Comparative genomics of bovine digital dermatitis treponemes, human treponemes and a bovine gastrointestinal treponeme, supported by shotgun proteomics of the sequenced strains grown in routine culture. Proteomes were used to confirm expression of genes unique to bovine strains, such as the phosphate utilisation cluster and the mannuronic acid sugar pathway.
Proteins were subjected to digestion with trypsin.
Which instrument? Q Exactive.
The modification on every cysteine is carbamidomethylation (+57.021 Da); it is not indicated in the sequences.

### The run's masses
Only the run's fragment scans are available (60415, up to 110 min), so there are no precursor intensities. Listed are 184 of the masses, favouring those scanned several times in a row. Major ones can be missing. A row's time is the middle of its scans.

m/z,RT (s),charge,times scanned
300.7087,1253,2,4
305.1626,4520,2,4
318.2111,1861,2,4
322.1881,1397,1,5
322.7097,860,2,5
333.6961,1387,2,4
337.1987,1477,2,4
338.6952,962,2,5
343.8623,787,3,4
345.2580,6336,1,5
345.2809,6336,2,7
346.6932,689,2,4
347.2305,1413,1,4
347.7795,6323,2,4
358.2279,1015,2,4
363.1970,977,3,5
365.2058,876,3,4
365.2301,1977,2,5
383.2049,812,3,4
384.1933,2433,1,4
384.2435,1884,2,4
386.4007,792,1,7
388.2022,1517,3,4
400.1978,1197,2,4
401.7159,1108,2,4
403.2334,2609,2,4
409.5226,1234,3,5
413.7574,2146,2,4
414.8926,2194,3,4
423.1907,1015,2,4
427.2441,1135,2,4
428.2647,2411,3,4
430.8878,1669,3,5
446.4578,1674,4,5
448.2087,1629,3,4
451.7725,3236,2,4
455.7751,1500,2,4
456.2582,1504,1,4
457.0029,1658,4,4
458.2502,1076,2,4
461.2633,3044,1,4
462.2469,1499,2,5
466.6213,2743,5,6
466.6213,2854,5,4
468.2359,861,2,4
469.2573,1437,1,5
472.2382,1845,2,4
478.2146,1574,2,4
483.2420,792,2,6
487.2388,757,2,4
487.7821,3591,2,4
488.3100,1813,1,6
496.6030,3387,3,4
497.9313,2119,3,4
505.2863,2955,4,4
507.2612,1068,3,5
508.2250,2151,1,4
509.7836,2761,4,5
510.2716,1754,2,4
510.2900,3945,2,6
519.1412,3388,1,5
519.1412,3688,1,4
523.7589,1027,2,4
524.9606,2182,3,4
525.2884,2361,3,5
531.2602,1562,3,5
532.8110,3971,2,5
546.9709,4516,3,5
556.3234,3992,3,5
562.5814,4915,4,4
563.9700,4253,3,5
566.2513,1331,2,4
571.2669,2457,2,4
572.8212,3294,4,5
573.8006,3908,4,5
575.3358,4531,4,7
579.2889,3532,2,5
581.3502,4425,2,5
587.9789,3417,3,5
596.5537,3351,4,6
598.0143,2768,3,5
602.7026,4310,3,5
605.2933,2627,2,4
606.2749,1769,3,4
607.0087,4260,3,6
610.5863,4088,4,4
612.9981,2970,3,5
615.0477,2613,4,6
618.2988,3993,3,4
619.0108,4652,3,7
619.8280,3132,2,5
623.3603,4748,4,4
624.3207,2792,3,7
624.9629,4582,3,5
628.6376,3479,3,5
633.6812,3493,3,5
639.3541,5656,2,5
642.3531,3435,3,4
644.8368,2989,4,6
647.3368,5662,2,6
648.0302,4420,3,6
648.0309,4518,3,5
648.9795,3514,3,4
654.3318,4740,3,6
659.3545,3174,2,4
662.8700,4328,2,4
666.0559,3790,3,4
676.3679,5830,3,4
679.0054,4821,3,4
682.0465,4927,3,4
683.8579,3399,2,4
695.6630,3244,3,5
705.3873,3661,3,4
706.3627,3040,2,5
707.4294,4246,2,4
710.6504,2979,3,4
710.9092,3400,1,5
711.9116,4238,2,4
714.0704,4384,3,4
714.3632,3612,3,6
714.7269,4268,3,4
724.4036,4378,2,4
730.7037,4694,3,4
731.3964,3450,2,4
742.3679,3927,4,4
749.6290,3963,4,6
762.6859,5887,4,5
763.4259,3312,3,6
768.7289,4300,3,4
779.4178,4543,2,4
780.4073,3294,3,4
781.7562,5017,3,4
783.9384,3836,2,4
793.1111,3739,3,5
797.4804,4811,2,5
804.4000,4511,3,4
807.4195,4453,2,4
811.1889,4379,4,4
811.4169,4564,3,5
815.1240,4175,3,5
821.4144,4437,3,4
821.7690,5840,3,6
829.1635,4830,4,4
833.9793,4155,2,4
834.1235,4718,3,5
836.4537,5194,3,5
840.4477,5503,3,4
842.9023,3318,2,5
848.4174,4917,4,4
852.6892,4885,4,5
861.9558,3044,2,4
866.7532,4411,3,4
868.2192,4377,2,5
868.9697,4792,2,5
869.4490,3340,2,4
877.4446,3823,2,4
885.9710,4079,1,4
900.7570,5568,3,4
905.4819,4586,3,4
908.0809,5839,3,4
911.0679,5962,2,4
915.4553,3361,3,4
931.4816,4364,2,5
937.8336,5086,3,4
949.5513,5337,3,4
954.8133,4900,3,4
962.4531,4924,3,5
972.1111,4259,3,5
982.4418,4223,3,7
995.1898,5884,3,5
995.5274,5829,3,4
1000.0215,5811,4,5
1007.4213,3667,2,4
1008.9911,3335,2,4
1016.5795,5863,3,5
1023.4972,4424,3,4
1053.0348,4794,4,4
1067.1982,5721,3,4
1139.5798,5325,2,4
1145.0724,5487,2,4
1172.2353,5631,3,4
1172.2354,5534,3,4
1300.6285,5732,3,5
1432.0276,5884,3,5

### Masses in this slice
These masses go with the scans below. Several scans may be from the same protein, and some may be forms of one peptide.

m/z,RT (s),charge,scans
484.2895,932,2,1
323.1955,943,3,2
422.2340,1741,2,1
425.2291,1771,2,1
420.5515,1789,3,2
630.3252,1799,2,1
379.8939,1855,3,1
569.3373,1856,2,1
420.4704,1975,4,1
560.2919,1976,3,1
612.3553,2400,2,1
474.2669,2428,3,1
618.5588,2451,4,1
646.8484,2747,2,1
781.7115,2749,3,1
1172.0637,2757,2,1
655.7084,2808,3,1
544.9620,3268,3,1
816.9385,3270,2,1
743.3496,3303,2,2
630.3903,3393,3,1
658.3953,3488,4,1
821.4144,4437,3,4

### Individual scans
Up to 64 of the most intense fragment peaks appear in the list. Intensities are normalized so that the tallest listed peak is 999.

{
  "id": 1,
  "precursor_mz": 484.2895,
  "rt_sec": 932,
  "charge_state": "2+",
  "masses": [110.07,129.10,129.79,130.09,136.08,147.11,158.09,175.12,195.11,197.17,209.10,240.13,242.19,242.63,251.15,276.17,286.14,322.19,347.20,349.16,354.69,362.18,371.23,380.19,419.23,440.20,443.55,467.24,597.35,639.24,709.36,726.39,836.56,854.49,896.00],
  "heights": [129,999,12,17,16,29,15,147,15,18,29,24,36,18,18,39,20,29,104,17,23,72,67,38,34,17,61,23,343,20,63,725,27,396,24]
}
Peptide: IKELHATR
Certainty: 99%
Lower-ranked matches: -
Source protein: NAD nucleotidase (nadN, A0AAE6ISJ6, Treponema phagedenis)
Fragment assignments: [(110.07, "Imm-H"), (158.09, "y1-NH3+"), (175.12, "y1+"), (209.10, "internal HA"), (242.19, "b2+"), (242.63, "y4++"), (251.15, "internal LH"), (276.17, "y2+"), (322.19, "internal LHA"), (347.20, "y3+"), (354.69, "y6-H2O++"), (362.18, "internal ELH-H2O"), (371.23, "b3+"), (380.19, "internal ELH"), (419.23, "y7-NH3++"), (467.24, "y4-NH3+"), (597.35, "y5+"), (709.36, "y6-NH3+"), (726.39, "y6+"), (854.49, "y7+")]

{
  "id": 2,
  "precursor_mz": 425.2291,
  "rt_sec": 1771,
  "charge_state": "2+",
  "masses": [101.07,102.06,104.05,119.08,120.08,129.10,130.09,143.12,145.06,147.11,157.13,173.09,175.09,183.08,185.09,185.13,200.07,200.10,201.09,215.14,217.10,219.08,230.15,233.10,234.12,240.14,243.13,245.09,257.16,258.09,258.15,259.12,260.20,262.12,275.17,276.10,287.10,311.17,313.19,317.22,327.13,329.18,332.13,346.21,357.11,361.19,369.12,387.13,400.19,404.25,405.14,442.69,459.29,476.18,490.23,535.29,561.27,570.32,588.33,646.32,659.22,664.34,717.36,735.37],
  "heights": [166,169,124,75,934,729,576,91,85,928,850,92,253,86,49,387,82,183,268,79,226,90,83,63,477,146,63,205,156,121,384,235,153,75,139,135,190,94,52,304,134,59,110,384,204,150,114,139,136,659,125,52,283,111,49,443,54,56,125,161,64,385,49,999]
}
Peptide: NFEIAQK
Certainty: 99%
Lower-ranked matches: -
Source protein: NAD nucleotidase (nadN, A0AAE6ISJ6, Treponema phagedenis)
Fragment assignments: [(101.07, "Imm-Q"), (102.06, "Imm-E"), (120.08, "Imm-F"), (129.10, "y1-H2O+"), (130.09, "y1-NH3+"), (147.11, "y1+"), (230.15, "y4++"), (234.12, "a2+"), (245.09, "b2-NH3+"), (257.16, "y2-H2O+"), (258.15, "y2-NH3+"), (262.12, "b2+"), (275.17, "y2+"), (313.19, "internal IAQ"), (329.18, "y3-NH3+"), (346.21, "y3+"), (459.29, "y4+"), (570.32, "y5-H2O+"), (588.33, "y5+")]
Likely also present: IAEMSGIK (2+, m/z 424.73): b2+ 185.13, y2+ 260.20, y3+ 317.22, y4+ 404.25, y5+ 535.29, y6+ 664.34, y7+ 735.37

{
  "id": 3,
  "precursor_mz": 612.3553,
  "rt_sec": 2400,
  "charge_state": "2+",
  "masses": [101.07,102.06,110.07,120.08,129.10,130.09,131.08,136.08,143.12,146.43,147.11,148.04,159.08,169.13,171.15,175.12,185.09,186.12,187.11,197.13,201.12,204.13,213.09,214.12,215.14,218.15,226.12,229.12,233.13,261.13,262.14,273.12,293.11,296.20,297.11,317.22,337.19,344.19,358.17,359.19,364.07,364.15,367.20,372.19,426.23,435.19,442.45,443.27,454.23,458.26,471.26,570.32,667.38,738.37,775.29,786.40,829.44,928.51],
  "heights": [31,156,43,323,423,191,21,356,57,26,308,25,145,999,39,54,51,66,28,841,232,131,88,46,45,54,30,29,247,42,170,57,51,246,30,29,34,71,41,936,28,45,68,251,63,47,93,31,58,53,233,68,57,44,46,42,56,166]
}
Peptide: VPVVSANVVPDK
Certainty: 99%
Lower-ranked matches: -
Source protein: NAD nucleotidase (nadN, A0AAE6ISJ6, Treponema phagedenis)
Fragment assignments: [(129.10, "y1-H2O+"), (130.09, "y1-NH3+"), (131.08, "internal SA-CO"), (147.11, "y1+"), (159.08, "internal SA"), (169.13, "a2+"), (185.09, "internal PD-CO"), (186.12, "internal NV-CO"), (187.11, "internal VS"), (197.13, "b2+"), (213.09, "internal PD"), (214.12, "internal NV"), (262.14, "y2+"), (273.12, "internal SAN"), (296.20, "b3+"), (359.19, "y3+"), (372.19, "internal VSAN"), (458.26, "y4+"), (667.38, "b7+"), (829.44, "y8+"), (928.51, "y9+")]

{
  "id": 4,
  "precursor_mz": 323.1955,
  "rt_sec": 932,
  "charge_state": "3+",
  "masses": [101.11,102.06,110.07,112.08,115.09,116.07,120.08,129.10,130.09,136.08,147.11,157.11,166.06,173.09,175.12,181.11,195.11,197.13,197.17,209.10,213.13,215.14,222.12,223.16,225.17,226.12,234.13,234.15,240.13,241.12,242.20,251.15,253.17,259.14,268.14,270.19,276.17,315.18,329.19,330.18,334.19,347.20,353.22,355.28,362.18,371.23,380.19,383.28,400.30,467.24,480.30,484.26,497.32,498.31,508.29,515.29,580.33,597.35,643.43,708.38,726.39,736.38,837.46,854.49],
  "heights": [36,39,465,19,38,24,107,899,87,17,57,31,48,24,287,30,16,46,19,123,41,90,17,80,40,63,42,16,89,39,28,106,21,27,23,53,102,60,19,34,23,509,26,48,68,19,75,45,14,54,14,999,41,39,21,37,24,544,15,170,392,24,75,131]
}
The same neutral mass as scan 1, at another charge and at about the same time. Recurring here: scan 1's b3+, y1+, y2+, y3+, y5+, y6+ and y7+.
Peptide: IKELHATR
Certainty: 99%
Lower-ranked matches: -
Source protein: NAD nucleotidase (nadN, A0AAE6ISJ6, Treponema phagedenis)
Fragment assignments: [(101.11, "Imm-K"), (102.06, "Imm-E"), (110.07, "Imm-H"), (157.11, "y1-H2O+"), (173.09, "internal AT"), (175.12, "y1+"), (181.11, "internal HA-CO"), (209.10, "internal HA"), (223.16, "internal LH-CO"), (234.13, "y4-NH3++"), (234.15, "b4-NH3++"), (251.15, "internal LH"), (259.14, "y2-NH3+"), (276.17, "y2+"), (329.19, "y3-H2O+"), (330.18, "y3-NH3+"), (347.20, "y3+"), (353.22, "b3-H2O+"), (362.18, "internal ELH-H2O"), (371.23, "b3+"), (380.19, "internal ELH"), (467.24, "y4-NH3+"), (484.26, "y4+"), (508.29, "internal KELH"), (597.35, "y5+"), (708.38, "y6-H2O+"), (726.39, "y6+"), (837.46, "y7-NH3+"), (854.49, "y7+")]

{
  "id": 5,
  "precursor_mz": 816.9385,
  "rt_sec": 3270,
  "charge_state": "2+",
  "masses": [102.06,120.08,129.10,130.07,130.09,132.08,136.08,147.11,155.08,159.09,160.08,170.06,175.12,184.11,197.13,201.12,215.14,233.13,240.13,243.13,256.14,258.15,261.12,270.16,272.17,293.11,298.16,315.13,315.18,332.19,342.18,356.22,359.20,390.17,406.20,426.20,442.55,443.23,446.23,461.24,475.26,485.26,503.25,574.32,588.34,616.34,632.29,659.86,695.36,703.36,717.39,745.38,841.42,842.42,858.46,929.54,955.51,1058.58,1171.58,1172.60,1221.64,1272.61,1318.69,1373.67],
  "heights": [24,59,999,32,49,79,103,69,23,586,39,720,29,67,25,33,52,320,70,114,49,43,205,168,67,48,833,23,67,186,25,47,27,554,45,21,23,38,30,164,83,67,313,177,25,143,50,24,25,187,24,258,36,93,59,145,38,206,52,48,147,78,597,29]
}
Peptide: WKPYEIIEIEGQK
Certainty: 99%
Lower-ranked matches: -
Source protein: NAD nucleotidase (nadN, A0AAE6ISJ6, Treponema phagedenis)
Fragment assignments: [(102.06, "Imm-E"), (129.10, "y1-H2O+"), (130.09, "y1-NH3+"), (136.08, "Imm-Y"), (147.11, "y1+"), (159.09, "Imm-W"), (258.15, "y2-NH3+"), (298.16, "b2-NH3+"), (315.13, "internal EGQ"), (315.18, "b2+"), (332.19, "y3+"), (356.22, "internal EII"), (390.17, "internal PYE"), (406.20, "internal YEI"), (443.23, "y4-H2O+"), (461.24, "y4+"), (485.26, "internal EIIE"), (503.25, "internal PYEI"), (574.32, "y5+"), (616.34, "internal PYEII"), (659.86, "y11++"), (703.36, "y6+"), (745.38, "internal PYEIIE"), (929.54, "y8+"), (1058.58, "y9+"), (1221.64, "y10+"), (1318.69, "y11+")]

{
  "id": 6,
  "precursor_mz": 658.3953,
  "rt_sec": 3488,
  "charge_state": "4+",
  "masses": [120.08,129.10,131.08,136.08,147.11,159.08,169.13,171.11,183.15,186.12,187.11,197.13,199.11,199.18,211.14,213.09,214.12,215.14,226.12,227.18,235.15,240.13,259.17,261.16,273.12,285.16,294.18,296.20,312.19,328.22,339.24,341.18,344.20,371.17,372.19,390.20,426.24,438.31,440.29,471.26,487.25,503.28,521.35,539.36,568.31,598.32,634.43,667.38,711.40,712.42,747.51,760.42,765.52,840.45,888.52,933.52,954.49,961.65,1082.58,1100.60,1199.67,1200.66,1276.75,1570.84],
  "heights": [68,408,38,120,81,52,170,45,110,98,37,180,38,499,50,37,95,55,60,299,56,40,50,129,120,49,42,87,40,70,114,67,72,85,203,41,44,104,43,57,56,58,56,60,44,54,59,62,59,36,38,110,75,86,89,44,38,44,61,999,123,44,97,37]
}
Peptide: LLTPLKVPVVSANVVPDKGSILENK
Certainty: 99%
Lower-ranked matches: -
Source protein: NAD nucleotidase (nadN, A0AAE6ISJ6, Treponema phagedenis)
Fragment assignments: [(129.10, "y1-H2O+"), (131.08, "y2++"), (147.11, "y1+"), (159.08, "internal SA"), (169.13, "internal VP-CO"), (171.11, "internal TP-CO"), (183.15, "internal PL-CO"), (186.12, "internal KG"), (187.11, "internal VS"), (197.13, "internal VP"), (199.11, "internal TP"), (199.18, "a2+"), (211.14, "internal PL"), (213.09, "internal PD"), (214.12, "internal NV"), (215.14, "internal LT"), (227.18, "b2+"), (261.16, "y2+"), (273.12, "internal SAN"), (285.16, "internal ANV"), (294.18, "internal LTP-H2O"), (296.20, "internal VPV"), (312.19, "internal LTP"), (328.22, "b3+"), (339.24, "internal PLK"), (341.18, "internal PDK"), (372.19, "y3-H2O+"), (390.20, "y3+"), (438.31, "internal PLKV"), (440.29, "internal TPLK"), (503.28, "y4+"), (568.31, "internal PVVSAN"), (598.32, "internal PDKGSI"), (634.43, "internal PLKVPV"), (747.51, "b7-H2O+"), (760.42, "y7+"), (765.52, "b7+"), (888.52, "y8+"), (933.52, "y18++"), (961.65, "b9+"), (1082.58, "y10-H2O+"), (1100.60, "y10+"), (1199.67, "y11+"), (1570.84, "y15+")]

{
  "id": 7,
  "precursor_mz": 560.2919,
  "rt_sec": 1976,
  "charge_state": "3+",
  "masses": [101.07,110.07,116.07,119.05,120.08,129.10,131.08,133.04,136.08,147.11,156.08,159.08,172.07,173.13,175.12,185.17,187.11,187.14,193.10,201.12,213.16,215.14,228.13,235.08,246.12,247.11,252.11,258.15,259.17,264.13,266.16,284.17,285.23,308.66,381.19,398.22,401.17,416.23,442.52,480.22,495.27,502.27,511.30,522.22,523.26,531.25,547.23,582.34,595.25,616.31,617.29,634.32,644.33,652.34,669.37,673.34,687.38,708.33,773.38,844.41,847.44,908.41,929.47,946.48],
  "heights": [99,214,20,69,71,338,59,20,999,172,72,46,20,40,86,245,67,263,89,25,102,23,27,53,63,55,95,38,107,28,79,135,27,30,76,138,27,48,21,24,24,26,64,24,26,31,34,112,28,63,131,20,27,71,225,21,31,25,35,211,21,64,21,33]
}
Peptide: QYKVDVGGYSAINHK
Certainty: 99%
Lower-ranked matches: -
Source protein: NAD nucleotidase (nadN, A0AAE6ISJ6, Treponema phagedenis)
Fragment assignments: [(101.07, "a1+"), (110.07, "Imm-H"), (129.10, "y1-H2O+"), (131.08, "internal SA-CO"), (136.08, "Imm-Y"), (147.11, "y1+"), (159.08, "internal SA"), (228.13, "internal IN"), (252.11, "internal NH"), (264.13, "a2+"), (266.16, "y2-H2O+"), (284.17, "y2+"), (308.66, "b5-H2O++"), (381.19, "y3-NH3+"), (398.22, "y3+"), (502.27, "b4-NH3+"), (511.30, "y4+"), (582.34, "y5+"), (616.31, "b5-H2O+"), (617.29, "b5-NH3+"), (634.32, "b5+"), (652.34, "y6-NH3+"), (669.37, "y6+"), (773.38, "b7-NH3+"), (847.44, "b8+"), (946.48, "y9+")]

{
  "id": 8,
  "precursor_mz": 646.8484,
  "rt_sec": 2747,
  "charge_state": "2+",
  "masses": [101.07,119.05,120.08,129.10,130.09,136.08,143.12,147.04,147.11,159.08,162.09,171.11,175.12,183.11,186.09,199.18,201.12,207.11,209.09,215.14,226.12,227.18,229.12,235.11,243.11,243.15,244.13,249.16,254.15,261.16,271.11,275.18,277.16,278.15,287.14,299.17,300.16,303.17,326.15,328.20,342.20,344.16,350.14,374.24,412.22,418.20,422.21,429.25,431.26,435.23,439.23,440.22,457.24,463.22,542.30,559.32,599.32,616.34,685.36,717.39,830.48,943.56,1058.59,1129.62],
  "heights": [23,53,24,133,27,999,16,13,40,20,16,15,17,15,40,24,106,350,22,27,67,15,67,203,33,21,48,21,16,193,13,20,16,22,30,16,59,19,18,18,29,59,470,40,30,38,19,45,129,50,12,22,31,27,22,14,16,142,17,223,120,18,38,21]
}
Peptide: YADLLTGQGINK
Certainty: 99%
Lower-ranked matches: -
Source protein: NAD nucleotidase (nadN, A0AAE6ISJ6, Treponema phagedenis)
Fragment assignments: [(101.07, "Imm-Q"), (129.10, "y1-H2O+"), (130.09, "y1-NH3+"), (136.08, "Imm-Y"), (143.12, "internal GI-CO"), (147.11, "y1+"), (159.08, "internal TG"), (171.11, "internal GI"), (186.09, "internal GQ"), (199.18, "internal LL-CO"), (201.12, "internal DL-CO"), (207.11, "a2+"), (215.14, "internal LT"), (227.18, "internal LL"), (229.12, "internal DL"), (235.11, "b2+"), (243.11, "internal GQG"), (243.15, "y2-H2O+"), (244.13, "y2-NH3+"), (261.16, "y2+"), (287.14, "internal TGQ"), (299.17, "internal QGI"), (300.16, "internal ADL"), (342.20, "internal DLL"), (344.16, "internal TGQG"), (350.14, "b3+"), (374.24, "y3+"), (431.26, "y4+"), (435.23, "a4+"), (463.22, "b4+"), (559.32, "y5+"), (599.32, "y6-NH3+"), (616.34, "y6+"), (717.39, "y7+"), (830.48, "y8+"), (943.56, "y9+"), (1058.59, "y10+"), (1129.62, "y11+")]

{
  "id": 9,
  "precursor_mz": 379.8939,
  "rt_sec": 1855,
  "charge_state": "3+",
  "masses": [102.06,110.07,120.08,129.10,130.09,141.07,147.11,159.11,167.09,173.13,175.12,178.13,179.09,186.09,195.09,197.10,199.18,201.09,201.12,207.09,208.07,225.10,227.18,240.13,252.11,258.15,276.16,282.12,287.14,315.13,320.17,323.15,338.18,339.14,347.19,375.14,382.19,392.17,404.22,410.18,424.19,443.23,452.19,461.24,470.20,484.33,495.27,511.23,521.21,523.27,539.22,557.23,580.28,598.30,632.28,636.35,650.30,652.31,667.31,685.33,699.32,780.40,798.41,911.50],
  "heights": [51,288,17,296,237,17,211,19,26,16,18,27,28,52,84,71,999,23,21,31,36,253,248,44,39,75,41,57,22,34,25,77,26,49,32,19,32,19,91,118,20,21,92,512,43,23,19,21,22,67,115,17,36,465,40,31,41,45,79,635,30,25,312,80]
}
Peptide: IILLSHGGAEK
Certainty: 99%
Lower-ranked matches: -
Source protein: NAD nucleotidase (nadN, A0AAE6ISJ6, Treponema phagedenis)
Fragment assignments: [(102.06, "Imm-E"), (110.07, "Imm-H"), (129.10, "y1-H2O+"), (130.09, "y1-NH3+"), (147.11, "y1+"), (167.09, "internal HG-CO"), (173.13, "internal LS-CO"), (186.09, "internal GGA"), (195.09, "internal HG"), (197.10, "internal SH-CO"), (199.18, "a2+"), (201.09, "internal AE"), (201.12, "internal LS"), (207.09, "internal SH-H2O"), (225.10, "internal SH"), (227.18, "b2+"), (252.11, "internal HGG"), (258.15, "y2-H2O+"), (276.16, "y2+"), (282.12, "internal SHG"), (315.13, "internal GGAE"), (320.17, "internal LSH-H2O"), (323.15, "internal HGGA"), (338.18, "internal LSH"), (339.14, "internal SHGG"), (347.19, "y3+"), (404.22, "y4+"), (443.23, "y5-H2O+"), (461.24, "y5+"), (580.28, "y6-H2O+"), (598.30, "y6+"), (667.31, "y7-H2O+"), (685.33, "y7+"), (780.40, "y8-H2O+"), (798.41, "y8+"), (911.50, "y9+")]

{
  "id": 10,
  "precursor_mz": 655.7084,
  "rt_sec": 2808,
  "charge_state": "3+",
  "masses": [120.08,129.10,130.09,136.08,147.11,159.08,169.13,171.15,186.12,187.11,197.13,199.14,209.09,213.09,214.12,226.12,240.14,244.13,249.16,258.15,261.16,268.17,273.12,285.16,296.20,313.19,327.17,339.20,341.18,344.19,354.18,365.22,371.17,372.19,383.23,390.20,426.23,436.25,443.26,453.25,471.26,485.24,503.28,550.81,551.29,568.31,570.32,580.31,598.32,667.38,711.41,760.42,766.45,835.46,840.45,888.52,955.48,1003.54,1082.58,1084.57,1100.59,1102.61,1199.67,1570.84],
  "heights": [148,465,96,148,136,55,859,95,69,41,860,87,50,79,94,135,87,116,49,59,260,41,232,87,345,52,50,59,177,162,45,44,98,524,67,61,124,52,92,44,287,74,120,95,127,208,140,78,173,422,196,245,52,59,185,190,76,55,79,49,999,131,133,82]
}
Relative to scan 6, this peptide measures about 665.45 Da lighter. Recurring here: that scan's y2+, y3+, y4+, y7+, y8+, y10+, y11+ and y15+. Shifted by that mass: scan 6's b9+ to 296.20 (b3+ here).
Peptide: VPVVSANVVPDKGSILENK
Certainty: 99%
Lower-ranked matches: -
Source protein: NAD nucleotidase (nadN, A0AAE6ISJ6, Treponema phagedenis)
Fragment assignments: [(129.10, "y1-H2O+"), (130.09, "y1-NH3+"), (147.11, "y1+"), (159.08, "internal SA"), (169.13, "a2+"), (171.15, "internal VV-CO"), (186.12, "internal KG"), (187.11, "internal VS"), (197.13, "b2+"), (199.14, "internal VV"), (213.09, "internal PD"), (214.12, "internal NV"), (240.14, "internal VSA-H2O"), (244.13, "y2-NH3+"), (258.15, "internal VSA"), (261.16, "y2+"), (273.12, "internal SAN"), (285.16, "internal ANV"), (296.20, "b3+"), (313.19, "internal NVV"), (341.18, "internal PDK"), (372.19, "y3-H2O+"), (383.23, "internal PVVS"), (390.20, "y3+"), (436.25, "y8-NH3++"), (485.24, "internal PDKGS"), (503.28, "y4+"), (550.81, "y10++"), (568.31, "internal PVVSAN"), (598.32, "internal PDKGSI"), (667.38, "b7+"), (760.42, "y7+"), (766.45, "b8+"), (835.46, "y16++"), (888.52, "y8+"), (1003.54, "y9+"), (1082.58, "y10-H2O+"), (1100.59, "y10+"), (1199.67, "y11+"), (1570.84, "y15+")]

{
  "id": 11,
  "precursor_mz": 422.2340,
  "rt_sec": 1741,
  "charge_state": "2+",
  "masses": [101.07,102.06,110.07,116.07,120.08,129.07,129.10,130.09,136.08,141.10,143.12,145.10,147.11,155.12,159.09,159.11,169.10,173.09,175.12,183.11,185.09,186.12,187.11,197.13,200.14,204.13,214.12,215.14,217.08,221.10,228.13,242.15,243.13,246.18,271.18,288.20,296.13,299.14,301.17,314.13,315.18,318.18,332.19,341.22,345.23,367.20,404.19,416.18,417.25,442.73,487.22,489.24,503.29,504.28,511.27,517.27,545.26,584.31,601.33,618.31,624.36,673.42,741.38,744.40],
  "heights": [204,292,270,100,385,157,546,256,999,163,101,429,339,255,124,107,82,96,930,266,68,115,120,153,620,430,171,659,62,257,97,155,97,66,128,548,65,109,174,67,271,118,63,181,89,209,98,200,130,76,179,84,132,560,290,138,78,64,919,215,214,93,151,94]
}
Peptide: LEPSELR
Certainty: 80%
Lower-ranked matches: -
Source protein: NAD nucleotidase (nadN, A0AAE6ISJ6, Treponema phagedenis), if the peptide is right
Fragment assignments: [(102.06, "Imm-E"), (175.12, "y1+"), (215.14, "a2+"), (243.13, "b2+"), (271.18, "y2-NH3+"), (288.20, "y2+"), (296.13, "internal EPS-H2O"), (301.17, "y5++"), (314.13, "internal EPS"), (417.25, "y3+"), (504.28, "y4+"), (584.31, "y5-NH3+"), (601.33, "y5+")]

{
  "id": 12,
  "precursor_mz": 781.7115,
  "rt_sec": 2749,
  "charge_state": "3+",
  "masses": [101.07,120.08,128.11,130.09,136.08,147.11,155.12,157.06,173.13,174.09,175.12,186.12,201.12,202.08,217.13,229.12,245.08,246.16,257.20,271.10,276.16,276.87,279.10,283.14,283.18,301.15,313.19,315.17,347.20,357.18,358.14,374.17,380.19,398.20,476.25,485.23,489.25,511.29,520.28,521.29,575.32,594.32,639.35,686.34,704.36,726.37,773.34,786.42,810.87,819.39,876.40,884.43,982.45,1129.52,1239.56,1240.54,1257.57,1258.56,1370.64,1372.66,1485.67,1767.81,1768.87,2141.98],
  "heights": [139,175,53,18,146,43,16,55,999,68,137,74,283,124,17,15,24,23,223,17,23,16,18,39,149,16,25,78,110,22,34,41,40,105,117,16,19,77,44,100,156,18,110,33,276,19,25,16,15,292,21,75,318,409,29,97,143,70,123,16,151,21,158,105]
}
Peptide: TVNSSSPGKDIQFYDEVETAR
Certainty: 99%
Lower-ranked matches: -
Source protein: NAD nucleotidase (nadN, A0AAE6ISJ6, Treponema phagedenis)
Fragment assignments: [(101.07, "Imm-Q"), (120.08, "Imm-F"), (136.08, "Imm-Y"), (173.13, "a2+"), (174.09, "internal NS-CO"), (175.12, "y1+"), (186.12, "internal GK"), (201.12, "b2+"), (202.08, "internal NS"), (229.12, "internal DI"), (245.08, "internal DE"), (246.16, "y2+"), (279.10, "internal YD"), (283.18, "internal PGK"), (301.15, "internal VNS"), (315.17, "b3+"), (347.20, "y3+"), (357.18, "internal DIQ"), (398.20, "internal PGKD"), (476.25, "y4+"), (511.29, "internal PGKDI"), (575.32, "y5+"), (686.34, "y6-H2O+"), (704.36, "y6+"), (819.39, "y7+"), (876.40, "b16-NH3++"), (884.43, "y15++"), (982.45, "y8+"), (1129.52, "y9+"), (1239.56, "y10-H2O+"), (1240.54, "y10-NH3+"), (1257.57, "y10+"), (1370.64, "y11+"), (1485.67, "y12+")]

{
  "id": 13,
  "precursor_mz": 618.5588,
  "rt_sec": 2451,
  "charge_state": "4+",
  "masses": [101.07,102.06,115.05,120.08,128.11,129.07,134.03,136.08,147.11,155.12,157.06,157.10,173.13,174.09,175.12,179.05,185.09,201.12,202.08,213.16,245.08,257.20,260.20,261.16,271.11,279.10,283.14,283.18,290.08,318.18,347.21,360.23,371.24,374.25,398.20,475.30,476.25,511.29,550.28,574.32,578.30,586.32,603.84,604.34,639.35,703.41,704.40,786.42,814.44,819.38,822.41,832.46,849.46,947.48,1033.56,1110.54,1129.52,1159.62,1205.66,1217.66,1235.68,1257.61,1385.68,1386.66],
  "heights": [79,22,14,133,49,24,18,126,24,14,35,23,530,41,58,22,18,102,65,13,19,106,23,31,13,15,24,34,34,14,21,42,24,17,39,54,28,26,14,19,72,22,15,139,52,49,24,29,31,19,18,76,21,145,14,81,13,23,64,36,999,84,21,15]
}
Relative to scan 12, this peptide measures about 128.09 Da heavier. Recurring here: scan 12's b2+. Shifted by that mass: scan 12's y2+ to 374.25 (y3+ here), y3+ to 475.30 (y4+ here), y4+ to 604.34 (y5+ here), y5+ to 703.41 (y6+ here), y6+ to 832.46 (y7+ here).
Peptide: TVNSSSPGKDIQFYDEVETARK
Certainty: 99%
Lower-ranked matches: -
Source protein: NAD nucleotidase (nadN, A0AAE6ISJ6, Treponema phagedenis)
Fragment assignments: [(101.07, "Imm-Q"), (102.06, "Imm-E"), (120.08, "Imm-F"), (136.08, "Imm-Y"), (147.11, "y1+"), (157.10, "internal SP-CO"), (173.13, "a2+"), (174.09, "internal NS-CO"), (185.09, "internal SP"), (201.12, "b2+"), (202.08, "internal NS"), (245.08, "internal DE"), (279.10, "internal YD"), (283.18, "internal PGK"), (374.25, "y3+"), (398.20, "internal PGKD"), (475.30, "y4+"), (604.34, "y5+"), (639.35, "internal PGKDIQ"), (703.41, "y6+"), (814.44, "y7-H2O+"), (832.46, "y7+"), (947.48, "y8+"), (1110.54, "y9+"), (1257.61, "y10+"), (1385.68, "y11+")]

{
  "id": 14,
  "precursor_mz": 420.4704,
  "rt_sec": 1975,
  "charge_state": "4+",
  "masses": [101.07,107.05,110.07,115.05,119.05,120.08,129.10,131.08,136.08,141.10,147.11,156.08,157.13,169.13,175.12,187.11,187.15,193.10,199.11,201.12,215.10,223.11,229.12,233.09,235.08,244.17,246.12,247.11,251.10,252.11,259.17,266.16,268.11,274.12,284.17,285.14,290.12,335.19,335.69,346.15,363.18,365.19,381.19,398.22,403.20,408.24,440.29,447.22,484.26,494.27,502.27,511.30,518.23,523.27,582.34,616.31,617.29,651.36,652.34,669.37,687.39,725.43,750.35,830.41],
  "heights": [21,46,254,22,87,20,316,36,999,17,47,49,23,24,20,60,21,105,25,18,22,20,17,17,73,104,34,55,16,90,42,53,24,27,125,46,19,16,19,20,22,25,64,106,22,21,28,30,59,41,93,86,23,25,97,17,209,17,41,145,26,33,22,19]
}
Same neutral mass as scan 7, in a different charge state and at about the same time. Recurring here: that scan's y1+, y2+, y3+, y4+, y5+ and y6+.
Peptide: QYKVDVGGYSAINHK
Certainty: 99%
Lower-ranked matches: -
Source protein: NAD nucleotidase (nadN, A0AAE6ISJ6, Treponema phagedenis)
Fragment assignments: [(101.07, "a1+"), (110.07, "Imm-H"), (115.05, "internal GG"), (129.10, "y1-H2O+"), (136.08, "Imm-Y"), (147.11, "y1+"), (187.11, "internal VD-CO"), (215.10, "internal VD"), (223.11, "internal YS-CO"), (233.09, "internal YS-H2O"), (251.10, "internal YS"), (252.11, "internal NH"), (266.16, "y2-H2O+"), (274.12, "b2-H2O+"), (284.17, "y2+"), (335.19, "y6++"), (365.19, "internal INH"), (381.19, "y3-NH3+"), (398.22, "y3+"), (403.20, "b3-NH3+"), (494.27, "y4-NH3+"), (502.27, "b4-NH3+"), (511.30, "y4+"), (582.34, "y5+"), (616.31, "b5-H2O+"), (617.29, "b5-NH3+"), (651.36, "y6-H2O+"), (652.34, "y6-NH3+"), (669.37, "y6+"), (830.41, "b8-NH3+")]

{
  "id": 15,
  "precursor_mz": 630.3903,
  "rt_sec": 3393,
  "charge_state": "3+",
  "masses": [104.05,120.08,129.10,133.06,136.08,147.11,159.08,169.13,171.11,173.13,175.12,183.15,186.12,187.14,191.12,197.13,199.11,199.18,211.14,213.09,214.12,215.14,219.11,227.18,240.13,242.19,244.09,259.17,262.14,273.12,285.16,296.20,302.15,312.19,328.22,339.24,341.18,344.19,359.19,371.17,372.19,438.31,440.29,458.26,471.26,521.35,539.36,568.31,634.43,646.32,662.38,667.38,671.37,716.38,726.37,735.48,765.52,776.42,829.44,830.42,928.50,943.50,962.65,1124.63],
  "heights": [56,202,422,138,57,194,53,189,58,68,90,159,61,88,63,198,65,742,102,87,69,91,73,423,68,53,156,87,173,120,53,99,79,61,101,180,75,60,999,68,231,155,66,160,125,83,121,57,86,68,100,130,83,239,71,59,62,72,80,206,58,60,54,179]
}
Relative to scan 3, this peptide measures about 665.45 Da heavier. Recurring here: scan 3's y1+, y2+, y3+, y4+, y8+ and y9+.
Peptide: LLTPLKVPVVSANVVPDK
Certainty: 99%
Lower-ranked matches: -
Source protein: NAD nucleotidase (nadN, A0AAE6ISJ6, Treponema phagedenis)
Fragment assignments: [(129.10, "y1-H2O+"), (147.11, "y1+"), (199.18, "a2+"), (227.18, "b2+"), (262.14, "y2+"), (273.12, "internal SAN"), (285.16, "internal ANV"), (296.20, "internal VPV"), (312.19, "internal LTP"), (328.22, "b3+"), (339.24, "internal PLK"), (341.18, "y3-H2O+"), (359.19, "y3+"), (372.19, "internal VSAN"), (438.31, "internal PLKV"), (440.29, "internal TPLK"), (458.26, "y4+"), (568.31, "internal PVVSAN"), (634.43, "internal PLKVPV"), (671.37, "y6+"), (765.52, "b7+"), (829.44, "y8+"), (928.50, "y9+"), (1124.63, "y11+")]

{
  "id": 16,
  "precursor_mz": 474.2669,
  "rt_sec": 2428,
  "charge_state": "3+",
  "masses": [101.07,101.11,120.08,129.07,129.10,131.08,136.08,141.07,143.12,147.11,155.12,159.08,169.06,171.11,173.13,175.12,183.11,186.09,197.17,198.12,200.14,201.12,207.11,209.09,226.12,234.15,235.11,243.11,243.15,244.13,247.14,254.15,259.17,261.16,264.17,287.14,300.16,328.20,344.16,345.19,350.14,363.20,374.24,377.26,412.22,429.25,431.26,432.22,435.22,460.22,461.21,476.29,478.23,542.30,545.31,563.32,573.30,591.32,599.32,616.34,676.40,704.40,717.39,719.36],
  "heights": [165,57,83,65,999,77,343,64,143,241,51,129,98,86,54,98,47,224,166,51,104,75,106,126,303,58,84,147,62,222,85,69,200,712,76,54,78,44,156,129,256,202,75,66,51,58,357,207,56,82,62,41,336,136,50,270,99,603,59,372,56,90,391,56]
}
Compared with scan 8, this peptide measures about 128.10 Da heavier. Shared peaks include scan 8's y1+, y2+, y3+, y4+, y6+ and y7+. Shifted by that mass: that scan's b2+ to 363.20 (b3+ here), b3+ to 478.23 (b4+ here), b4+ to 591.32 (b5+ here).
Peptide: KYADLLTGQGINK
Certainty: 99%
Lower-ranked matches: -
Source protein: NAD nucleotidase (nadN, A0AAE6ISJ6, Treponema phagedenis)
Fragment assignments: [(101.07, "Imm-Q"), (101.11, "a1+"), (129.10, "y1-H2O+"), (131.08, "y2++"), (136.08, "Imm-Y"), (141.07, "internal TG-H2O"), (143.12, "internal GI-CO"), (147.11, "y1+"), (159.08, "internal TG"), (171.11, "internal GI"), (186.09, "internal GQ"), (207.11, "internal YA-CO"), (235.11, "internal YA"), (243.11, "internal GQG"), (243.15, "y2-H2O+"), (244.13, "y2-NH3+"), (261.16, "y2+"), (264.17, "a2+"), (287.14, "internal TGQ"), (300.16, "internal ADL"), (344.16, "internal TGQG"), (345.19, "b3-H2O+"), (350.14, "internal YAD"), (363.20, "b3+"), (374.24, "y3+"), (431.26, "y4+"), (460.22, "b4-H2O+"), (461.21, "b4-NH3+"), (478.23, "b4+"), (542.30, "y5-NH3+"), (563.32, "a5+"), (573.30, "b5-H2O+"), (591.32, "b5+"), (599.32, "y6-NH3+"), (616.34, "y6+"), (676.40, "a6+"), (704.40, "b6+"), (717.39, "y7+")]

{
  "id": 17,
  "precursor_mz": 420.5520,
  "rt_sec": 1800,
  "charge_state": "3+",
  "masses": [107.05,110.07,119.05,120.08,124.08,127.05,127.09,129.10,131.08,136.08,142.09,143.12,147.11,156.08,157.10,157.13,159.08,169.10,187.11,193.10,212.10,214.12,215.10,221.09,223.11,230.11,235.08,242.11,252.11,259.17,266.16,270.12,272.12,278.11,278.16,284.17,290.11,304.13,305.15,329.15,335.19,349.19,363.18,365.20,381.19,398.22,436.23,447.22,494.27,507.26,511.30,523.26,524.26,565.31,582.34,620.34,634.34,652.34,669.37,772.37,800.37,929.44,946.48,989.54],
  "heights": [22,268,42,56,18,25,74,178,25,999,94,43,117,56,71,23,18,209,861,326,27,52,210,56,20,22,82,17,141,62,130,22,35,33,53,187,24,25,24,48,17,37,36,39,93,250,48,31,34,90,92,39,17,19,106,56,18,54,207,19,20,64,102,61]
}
Relative to scan 14, this peptide measures about 419.22 Da lighter. Recurring here: that scan's y1+, y2+, y3+, y4+, y5+, y6+ and y6++.
Peptide: VDVGGYSAINHK
Certainty: 99%
Lower-ranked matches: -
Source protein: NAD nucleotidase (nadN, A0AAE6ISJ6, Treponema phagedenis)
Fragment assignments: [(110.07, "Imm-H"), (129.10, "y1-H2O+"), (131.08, "internal SA-CO"), (136.08, "Imm-Y"), (147.11, "y1+"), (157.10, "internal VG"), (159.08, "internal SA"), (187.11, "a2+"), (193.10, "internal GY-CO"), (214.12, "internal VGG"), (215.10, "b2+"), (221.09, "internal GY"), (252.11, "internal NH"), (266.16, "y2-H2O+"), (272.12, "internal DVG"), (278.11, "internal GGY"), (284.17, "y2+"), (329.15, "internal DVGG"), (335.19, "y6++"), (349.19, "y10+++"), (365.20, "internal INH"), (381.19, "y3-NH3+"), (398.22, "y3+"), (436.23, "y8-H2O++"), (494.27, "y4-NH3+"), (511.30, "y4+"), (565.31, "y5-NH3+"), (582.34, "y5+"), (652.34, "y6-NH3+"), (669.37, "y6+"), (929.44, "y9-NH3+"), (946.48, "y9+")]

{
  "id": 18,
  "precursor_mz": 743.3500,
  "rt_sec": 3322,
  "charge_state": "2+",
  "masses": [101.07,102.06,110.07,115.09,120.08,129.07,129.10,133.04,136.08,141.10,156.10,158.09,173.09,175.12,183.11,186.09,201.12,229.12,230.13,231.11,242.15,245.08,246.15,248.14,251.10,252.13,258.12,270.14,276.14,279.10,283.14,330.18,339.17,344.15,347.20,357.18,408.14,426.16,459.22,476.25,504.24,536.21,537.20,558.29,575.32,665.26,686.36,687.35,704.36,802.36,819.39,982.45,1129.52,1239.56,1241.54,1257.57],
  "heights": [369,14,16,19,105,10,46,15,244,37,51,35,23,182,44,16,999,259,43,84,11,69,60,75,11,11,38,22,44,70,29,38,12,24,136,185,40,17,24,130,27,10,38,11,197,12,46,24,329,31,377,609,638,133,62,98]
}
Relative to scan 12, the neutral mass is about 857.43 Da lighter. Shared peaks include that scan's y3+, y4+, y5+, y6+, y7+, y8+, y9+ and y10+.
Peptide: DIQFYDEVETAR
Certainty: 99%
Lower-ranked matches: -
Source protein: NAD nucleotidase (nadN, A0AAE6ISJ6, Treponema phagedenis)
Fragment assignments: [(102.06, "Imm-E"), (120.08, "Imm-F"), (136.08, "Imm-Y"), (158.09, "y1-NH3+"), (173.09, "internal TA"), (175.12, "y1+"), (201.12, "a2+"), (229.12, "b2+"), (242.15, "internal IQ"), (245.08, "internal DE"), (248.14, "internal QF-CO"), (251.10, "internal YD-CO"), (276.14, "internal QF"), (279.10, "internal YD"), (330.18, "y3-NH3+"), (339.17, "b3-H2O+"), (344.15, "internal DEV"), (347.20, "y3+"), (357.18, "b3+"), (408.14, "internal YDE"), (426.16, "internal FYD"), (459.22, "y4-NH3+"), (476.25, "y4+"), (504.24, "b4+"), (558.29, "y5-NH3+"), (575.32, "y5+"), (686.36, "y6-H2O+"), (704.36, "y6+"), (802.36, "y7-NH3+"), (819.39, "y7+"), (982.45, "y8+"), (1129.52, "y9+"), (1239.56, "y10-H2O+"), (1257.57, "y10+")]

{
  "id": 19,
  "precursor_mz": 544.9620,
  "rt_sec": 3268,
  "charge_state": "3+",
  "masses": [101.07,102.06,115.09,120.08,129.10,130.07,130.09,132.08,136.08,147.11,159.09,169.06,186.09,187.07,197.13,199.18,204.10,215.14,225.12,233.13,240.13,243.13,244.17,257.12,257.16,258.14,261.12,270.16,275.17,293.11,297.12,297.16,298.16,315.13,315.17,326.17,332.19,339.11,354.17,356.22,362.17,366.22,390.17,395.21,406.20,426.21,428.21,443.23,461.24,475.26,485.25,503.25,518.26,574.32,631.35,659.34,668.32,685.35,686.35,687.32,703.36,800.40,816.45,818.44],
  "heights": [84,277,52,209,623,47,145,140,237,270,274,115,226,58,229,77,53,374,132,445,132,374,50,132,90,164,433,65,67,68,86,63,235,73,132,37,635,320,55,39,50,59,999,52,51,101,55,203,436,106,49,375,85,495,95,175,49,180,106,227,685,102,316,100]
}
Same neutral mass as scan 5, at another charge and at about the same time. Recurring here: that scan's y1+, y3+, y4+, y5+ and y6+.
Peptide: WKPYEIIEIEGQK
Certainty: 99%
Lower-ranked matches: -
Source protein: NAD nucleotidase (nadN, A0AAE6ISJ6, Treponema phagedenis)
Fragment assignments: [(101.07, "Imm-Q"), (102.06, "Imm-E"), (129.10, "y1-H2O+"), (130.09, "y1-NH3+"), (136.08, "Imm-Y"), (147.11, "y1+"), (159.09, "Imm-W"), (257.16, "y2-H2O+"), (258.14, "y2-NH3+"), (275.17, "y2+"), (297.12, "internal EGQ-H2O"), (298.16, "b2-NH3+"), (315.13, "internal EGQ"), (315.17, "y3-NH3+"), (332.19, "y3+"), (356.22, "internal EII"), (390.17, "internal PYE"), (395.21, "b3-NH3+"), (406.20, "internal YEI"), (443.23, "y4-H2O+"), (461.24, "y4+"), (503.25, "internal PYEI"), (518.26, "internal KPYE"), (574.32, "y5+"), (685.35, "y6-H2O+"), (687.32, "b5-NH3+"), (703.36, "y6+"), (800.40, "b6-NH3+"), (816.45, "y7+")]

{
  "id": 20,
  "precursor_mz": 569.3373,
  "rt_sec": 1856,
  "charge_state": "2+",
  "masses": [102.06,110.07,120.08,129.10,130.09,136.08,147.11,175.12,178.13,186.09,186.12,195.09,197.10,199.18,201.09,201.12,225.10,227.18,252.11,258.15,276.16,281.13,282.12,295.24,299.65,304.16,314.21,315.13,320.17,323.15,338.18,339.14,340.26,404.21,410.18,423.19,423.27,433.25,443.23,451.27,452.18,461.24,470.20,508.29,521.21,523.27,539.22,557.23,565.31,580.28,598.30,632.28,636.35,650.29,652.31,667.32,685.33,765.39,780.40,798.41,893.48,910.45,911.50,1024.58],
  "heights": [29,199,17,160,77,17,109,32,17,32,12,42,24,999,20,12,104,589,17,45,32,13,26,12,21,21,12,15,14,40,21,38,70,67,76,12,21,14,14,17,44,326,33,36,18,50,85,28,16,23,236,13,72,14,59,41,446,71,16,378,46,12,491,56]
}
Same neutral mass as scan 9, at another charge and at about the same time. Recurring here: that scan's y1+, y2+, y4+, y5+, y6+, y7+, y8+ and y9+.
Peptide: IILLSHGGAEK
Certainty: 99%
Lower-ranked matches: -
Source protein: NAD nucleotidase (nadN, A0AAE6ISJ6, Treponema phagedenis)
Fragment assignments: [(102.06, "Imm-E"), (110.07, "Imm-H"), (129.10, "y1-H2O+"), (130.09, "y1-NH3+"), (147.11, "y1+"), (186.09, "internal GGA"), (195.09, "internal HG"), (197.10, "internal SH-CO"), (199.18, "a2+"), (201.09, "internal AE"), (201.12, "internal LS"), (225.10, "internal SH"), (227.18, "b2+"), (252.11, "internal HGG"), (258.15, "y2-H2O+"), (276.16, "y2+"), (282.12, "internal SHG"), (299.65, "y6++"), (314.21, "internal LLS"), (315.13, "internal GGAE"), (320.17, "internal LSH-H2O"), (323.15, "internal HGGA"), (338.18, "internal LSH"), (339.14, "internal SHGG"), (340.26, "b3+"), (404.21, "y4+"), (443.23, "y5-H2O+"), (451.27, "internal LLSH"), (461.24, "y5+"), (580.28, "y6-H2O+"), (598.30, "y6+"), (667.32, "y7-H2O+"), (685.33, "y7+"), (780.40, "y8-H2O+"), (798.41, "y8+"), (893.48, "y9-H2O+"), (911.50, "y9+"), (1024.58, "y10+")]

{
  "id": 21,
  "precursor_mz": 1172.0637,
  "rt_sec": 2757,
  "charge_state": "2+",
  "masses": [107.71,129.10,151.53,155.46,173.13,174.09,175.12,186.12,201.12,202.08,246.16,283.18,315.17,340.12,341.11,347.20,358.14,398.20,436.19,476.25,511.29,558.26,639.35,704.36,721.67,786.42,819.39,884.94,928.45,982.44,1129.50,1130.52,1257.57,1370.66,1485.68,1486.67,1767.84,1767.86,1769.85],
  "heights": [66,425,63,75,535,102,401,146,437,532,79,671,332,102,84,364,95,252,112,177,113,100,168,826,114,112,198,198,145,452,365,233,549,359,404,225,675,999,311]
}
The same neutral mass as scan 12, in a different charge state and at about the same time. The peaks in common include that scan's y3+, y4+, y6+, y7+, y8+, y10+, y11+ and y12+.
Peptide: TVNSSSPGKDIQFYDEVETAR
Certainty: 99%
Lower-ranked matches: -
Source protein: NAD nucleotidase (nadN, A0AAE6ISJ6, Treponema phagedenis)
Fragment assignments: [(173.13, "a2+"), (174.09, "internal NS-CO"), (175.12, "y1+"), (186.12, "internal GK"), (201.12, "b2+"), (202.08, "internal NS"), (246.16, "y2+"), (283.18, "internal PGK"), (315.17, "b3+"), (347.20, "y3+"), (398.20, "internal PGKD"), (476.25, "y4+"), (511.29, "internal PGKDI"), (704.36, "y6+"), (819.39, "y7+"), (982.44, "y8+"), (1257.57, "y10+"), (1370.66, "y11+"), (1485.68, "y12+"), (1767.86, "y15+")]

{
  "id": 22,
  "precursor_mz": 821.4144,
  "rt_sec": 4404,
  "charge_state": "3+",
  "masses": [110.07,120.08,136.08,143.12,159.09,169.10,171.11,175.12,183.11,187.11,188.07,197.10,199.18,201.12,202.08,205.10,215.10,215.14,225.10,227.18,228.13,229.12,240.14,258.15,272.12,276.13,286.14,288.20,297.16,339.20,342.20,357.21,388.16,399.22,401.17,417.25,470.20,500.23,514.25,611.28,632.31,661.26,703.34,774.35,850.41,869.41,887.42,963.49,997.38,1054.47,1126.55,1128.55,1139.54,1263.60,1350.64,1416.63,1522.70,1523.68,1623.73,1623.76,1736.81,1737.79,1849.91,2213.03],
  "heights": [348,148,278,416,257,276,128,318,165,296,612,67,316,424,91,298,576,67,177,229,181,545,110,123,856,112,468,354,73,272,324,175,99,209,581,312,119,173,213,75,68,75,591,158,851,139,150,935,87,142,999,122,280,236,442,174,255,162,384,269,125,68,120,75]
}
Peptide: VDGIDIIITGDSHYLFGNDELR
Certainty: 99%
Lower-ranked matches: -
Source protein: NAD nucleotidase (nadN, A0AAE6ISJ6, Treponema phagedenis)
Fragment assignments: [(110.07, "Imm-H"), (120.08, "Imm-F"), (136.08, "Imm-Y"), (143.12, "internal GI-CO"), (171.11, "internal GI"), (175.12, "y1+"), (187.11, "a2+"), (197.10, "internal SH-CO"), (199.18, "internal II-CO"), (201.12, "internal ID-CO"), (205.10, "internal FG"), (215.10, "b2+"), (215.14, "internal IT"), (225.10, "internal SH"), (227.18, "internal II"), (229.12, "internal ID"), (272.12, "b3+"), (286.14, "internal DGI"), (288.20, "y2+"), (342.20, "internal IDI"), (388.16, "internal SHY"), (399.22, "internal GIDI"), (401.17, "internal DGID"), (417.25, "y3+"), (500.23, "b5+"), (632.31, "y10++"), (703.34, "y6+"), (850.41, "y7+"), (963.49, "y8+"), (1126.55, "y9+"), (1263.60, "y10+"), (1350.64, "y11+"), (1522.70, "y13+"), (1623.73, "y14+"), (1736.81, "y15+"), (1849.91, "y16+")]

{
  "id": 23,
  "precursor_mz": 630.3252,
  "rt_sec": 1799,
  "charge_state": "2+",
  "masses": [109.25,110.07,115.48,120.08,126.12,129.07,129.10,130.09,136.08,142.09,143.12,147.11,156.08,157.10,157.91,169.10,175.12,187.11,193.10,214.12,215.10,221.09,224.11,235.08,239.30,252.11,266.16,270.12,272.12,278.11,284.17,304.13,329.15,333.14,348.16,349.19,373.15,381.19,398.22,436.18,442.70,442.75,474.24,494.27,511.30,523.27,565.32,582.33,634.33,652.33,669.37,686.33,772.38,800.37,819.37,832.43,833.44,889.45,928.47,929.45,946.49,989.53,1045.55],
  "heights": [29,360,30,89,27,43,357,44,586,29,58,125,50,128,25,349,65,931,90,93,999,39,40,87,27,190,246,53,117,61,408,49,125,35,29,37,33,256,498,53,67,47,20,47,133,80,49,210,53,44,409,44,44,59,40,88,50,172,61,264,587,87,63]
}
The same neutral mass as scan 17, in a different charge state and at about the same time. The peaks in common include that scan's b2+, y1+, y2+, y3+, y4+, y5+, y6+ and y9+.
Peptide: VDVGGYSAINHK
Certainty: 99%
Lower-ranked matches: -
Source protein: NAD nucleotidase (nadN, A0AAE6ISJ6, Treponema phagedenis)
Fragment assignments: [(110.07, "Imm-H"), (129.10, "y1-H2O+"), (130.09, "y1-NH3+"), (136.08, "Imm-Y"), (147.11, "y1+"), (157.10, "internal VG"), (187.11, "a2+"), (193.10, "internal GY-CO"), (214.12, "internal VGG"), (215.10, "b2+"), (221.09, "internal GY"), (224.11, "internal NH-CO"), (252.11, "internal NH"), (266.16, "y2-H2O+"), (272.12, "internal DVG"), (278.11, "internal GGY"), (284.17, "y2+"), (329.15, "internal DVGG"), (381.19, "y3-NH3+"), (398.22, "y3+"), (494.27, "y4-NH3+"), (511.30, "y4+"), (523.27, "y10++"), (565.32, "y5-NH3+"), (582.33, "y5+"), (652.33, "y6-NH3+"), (669.37, "y6+"), (832.43, "y7+"), (889.45, "y8+"), (928.47, "y9-H2O+"), (929.45, "y9-NH3+"), (946.49, "y9+"), (1045.55, "y10+")]

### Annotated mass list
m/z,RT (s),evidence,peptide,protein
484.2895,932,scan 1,IKELHATR,nadN
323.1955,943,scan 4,IKELHATR,nadN
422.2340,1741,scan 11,LEPSELR (uncertain),"nadN, if the peptide is right"
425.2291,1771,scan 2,NFEIAQK,nadN
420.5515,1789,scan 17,VDVGGYSAINHK,nadN
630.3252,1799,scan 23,VDVGGYSAINHK,nadN
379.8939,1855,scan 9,IILLSHGGAEK,nadN
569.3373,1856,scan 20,IILLSHGGAEK,nadN
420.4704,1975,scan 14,QYKVDVGGYSAINHK,nadN
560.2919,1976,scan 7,QYKVDVGGYSAINHK,nadN
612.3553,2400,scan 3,VPVVSANVVPDK,nadN
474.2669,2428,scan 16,KYADLLTGQGINK,nadN
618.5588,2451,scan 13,TVNSSSPGKDIQFYDEVETARK,nadN
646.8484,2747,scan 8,YADLLTGQGINK,nadN
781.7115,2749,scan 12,TVNSSSPGKDIQFYDEVETAR,nadN
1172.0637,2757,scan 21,TVNSSSPGKDIQFYDEVETAR,nadN
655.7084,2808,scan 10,VPVVSANVVPDKGSILENK,nadN
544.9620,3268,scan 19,WKPYEIIEIEGQK,nadN
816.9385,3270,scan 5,WKPYEIIEIEGQK,nadN
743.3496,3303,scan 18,DIQFYDEVETAR,nadN
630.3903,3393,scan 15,LLTPLKVPVVSANVVPDK,nadN
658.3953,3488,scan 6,LLTPLKVPVVSANVVPDKGSILENK,nadN
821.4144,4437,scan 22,VDGIDIIITGDSHYLFGNDELR,nadN

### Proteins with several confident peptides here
- Scans 1, 2, 3, 4, 5, 6, 7, 8, 9, 10, 12, 13, 14, 15, 16, 17, 18, 19, 20, 21, 22 and 23: 16 peptides of NAD nucleotidase (nadN, A0AAE6ISJ6, Treponema phagedenis). These scans cover residues 63-85, 140-177 and 189-262 of its 595 residues. Scan 11 may belong here too.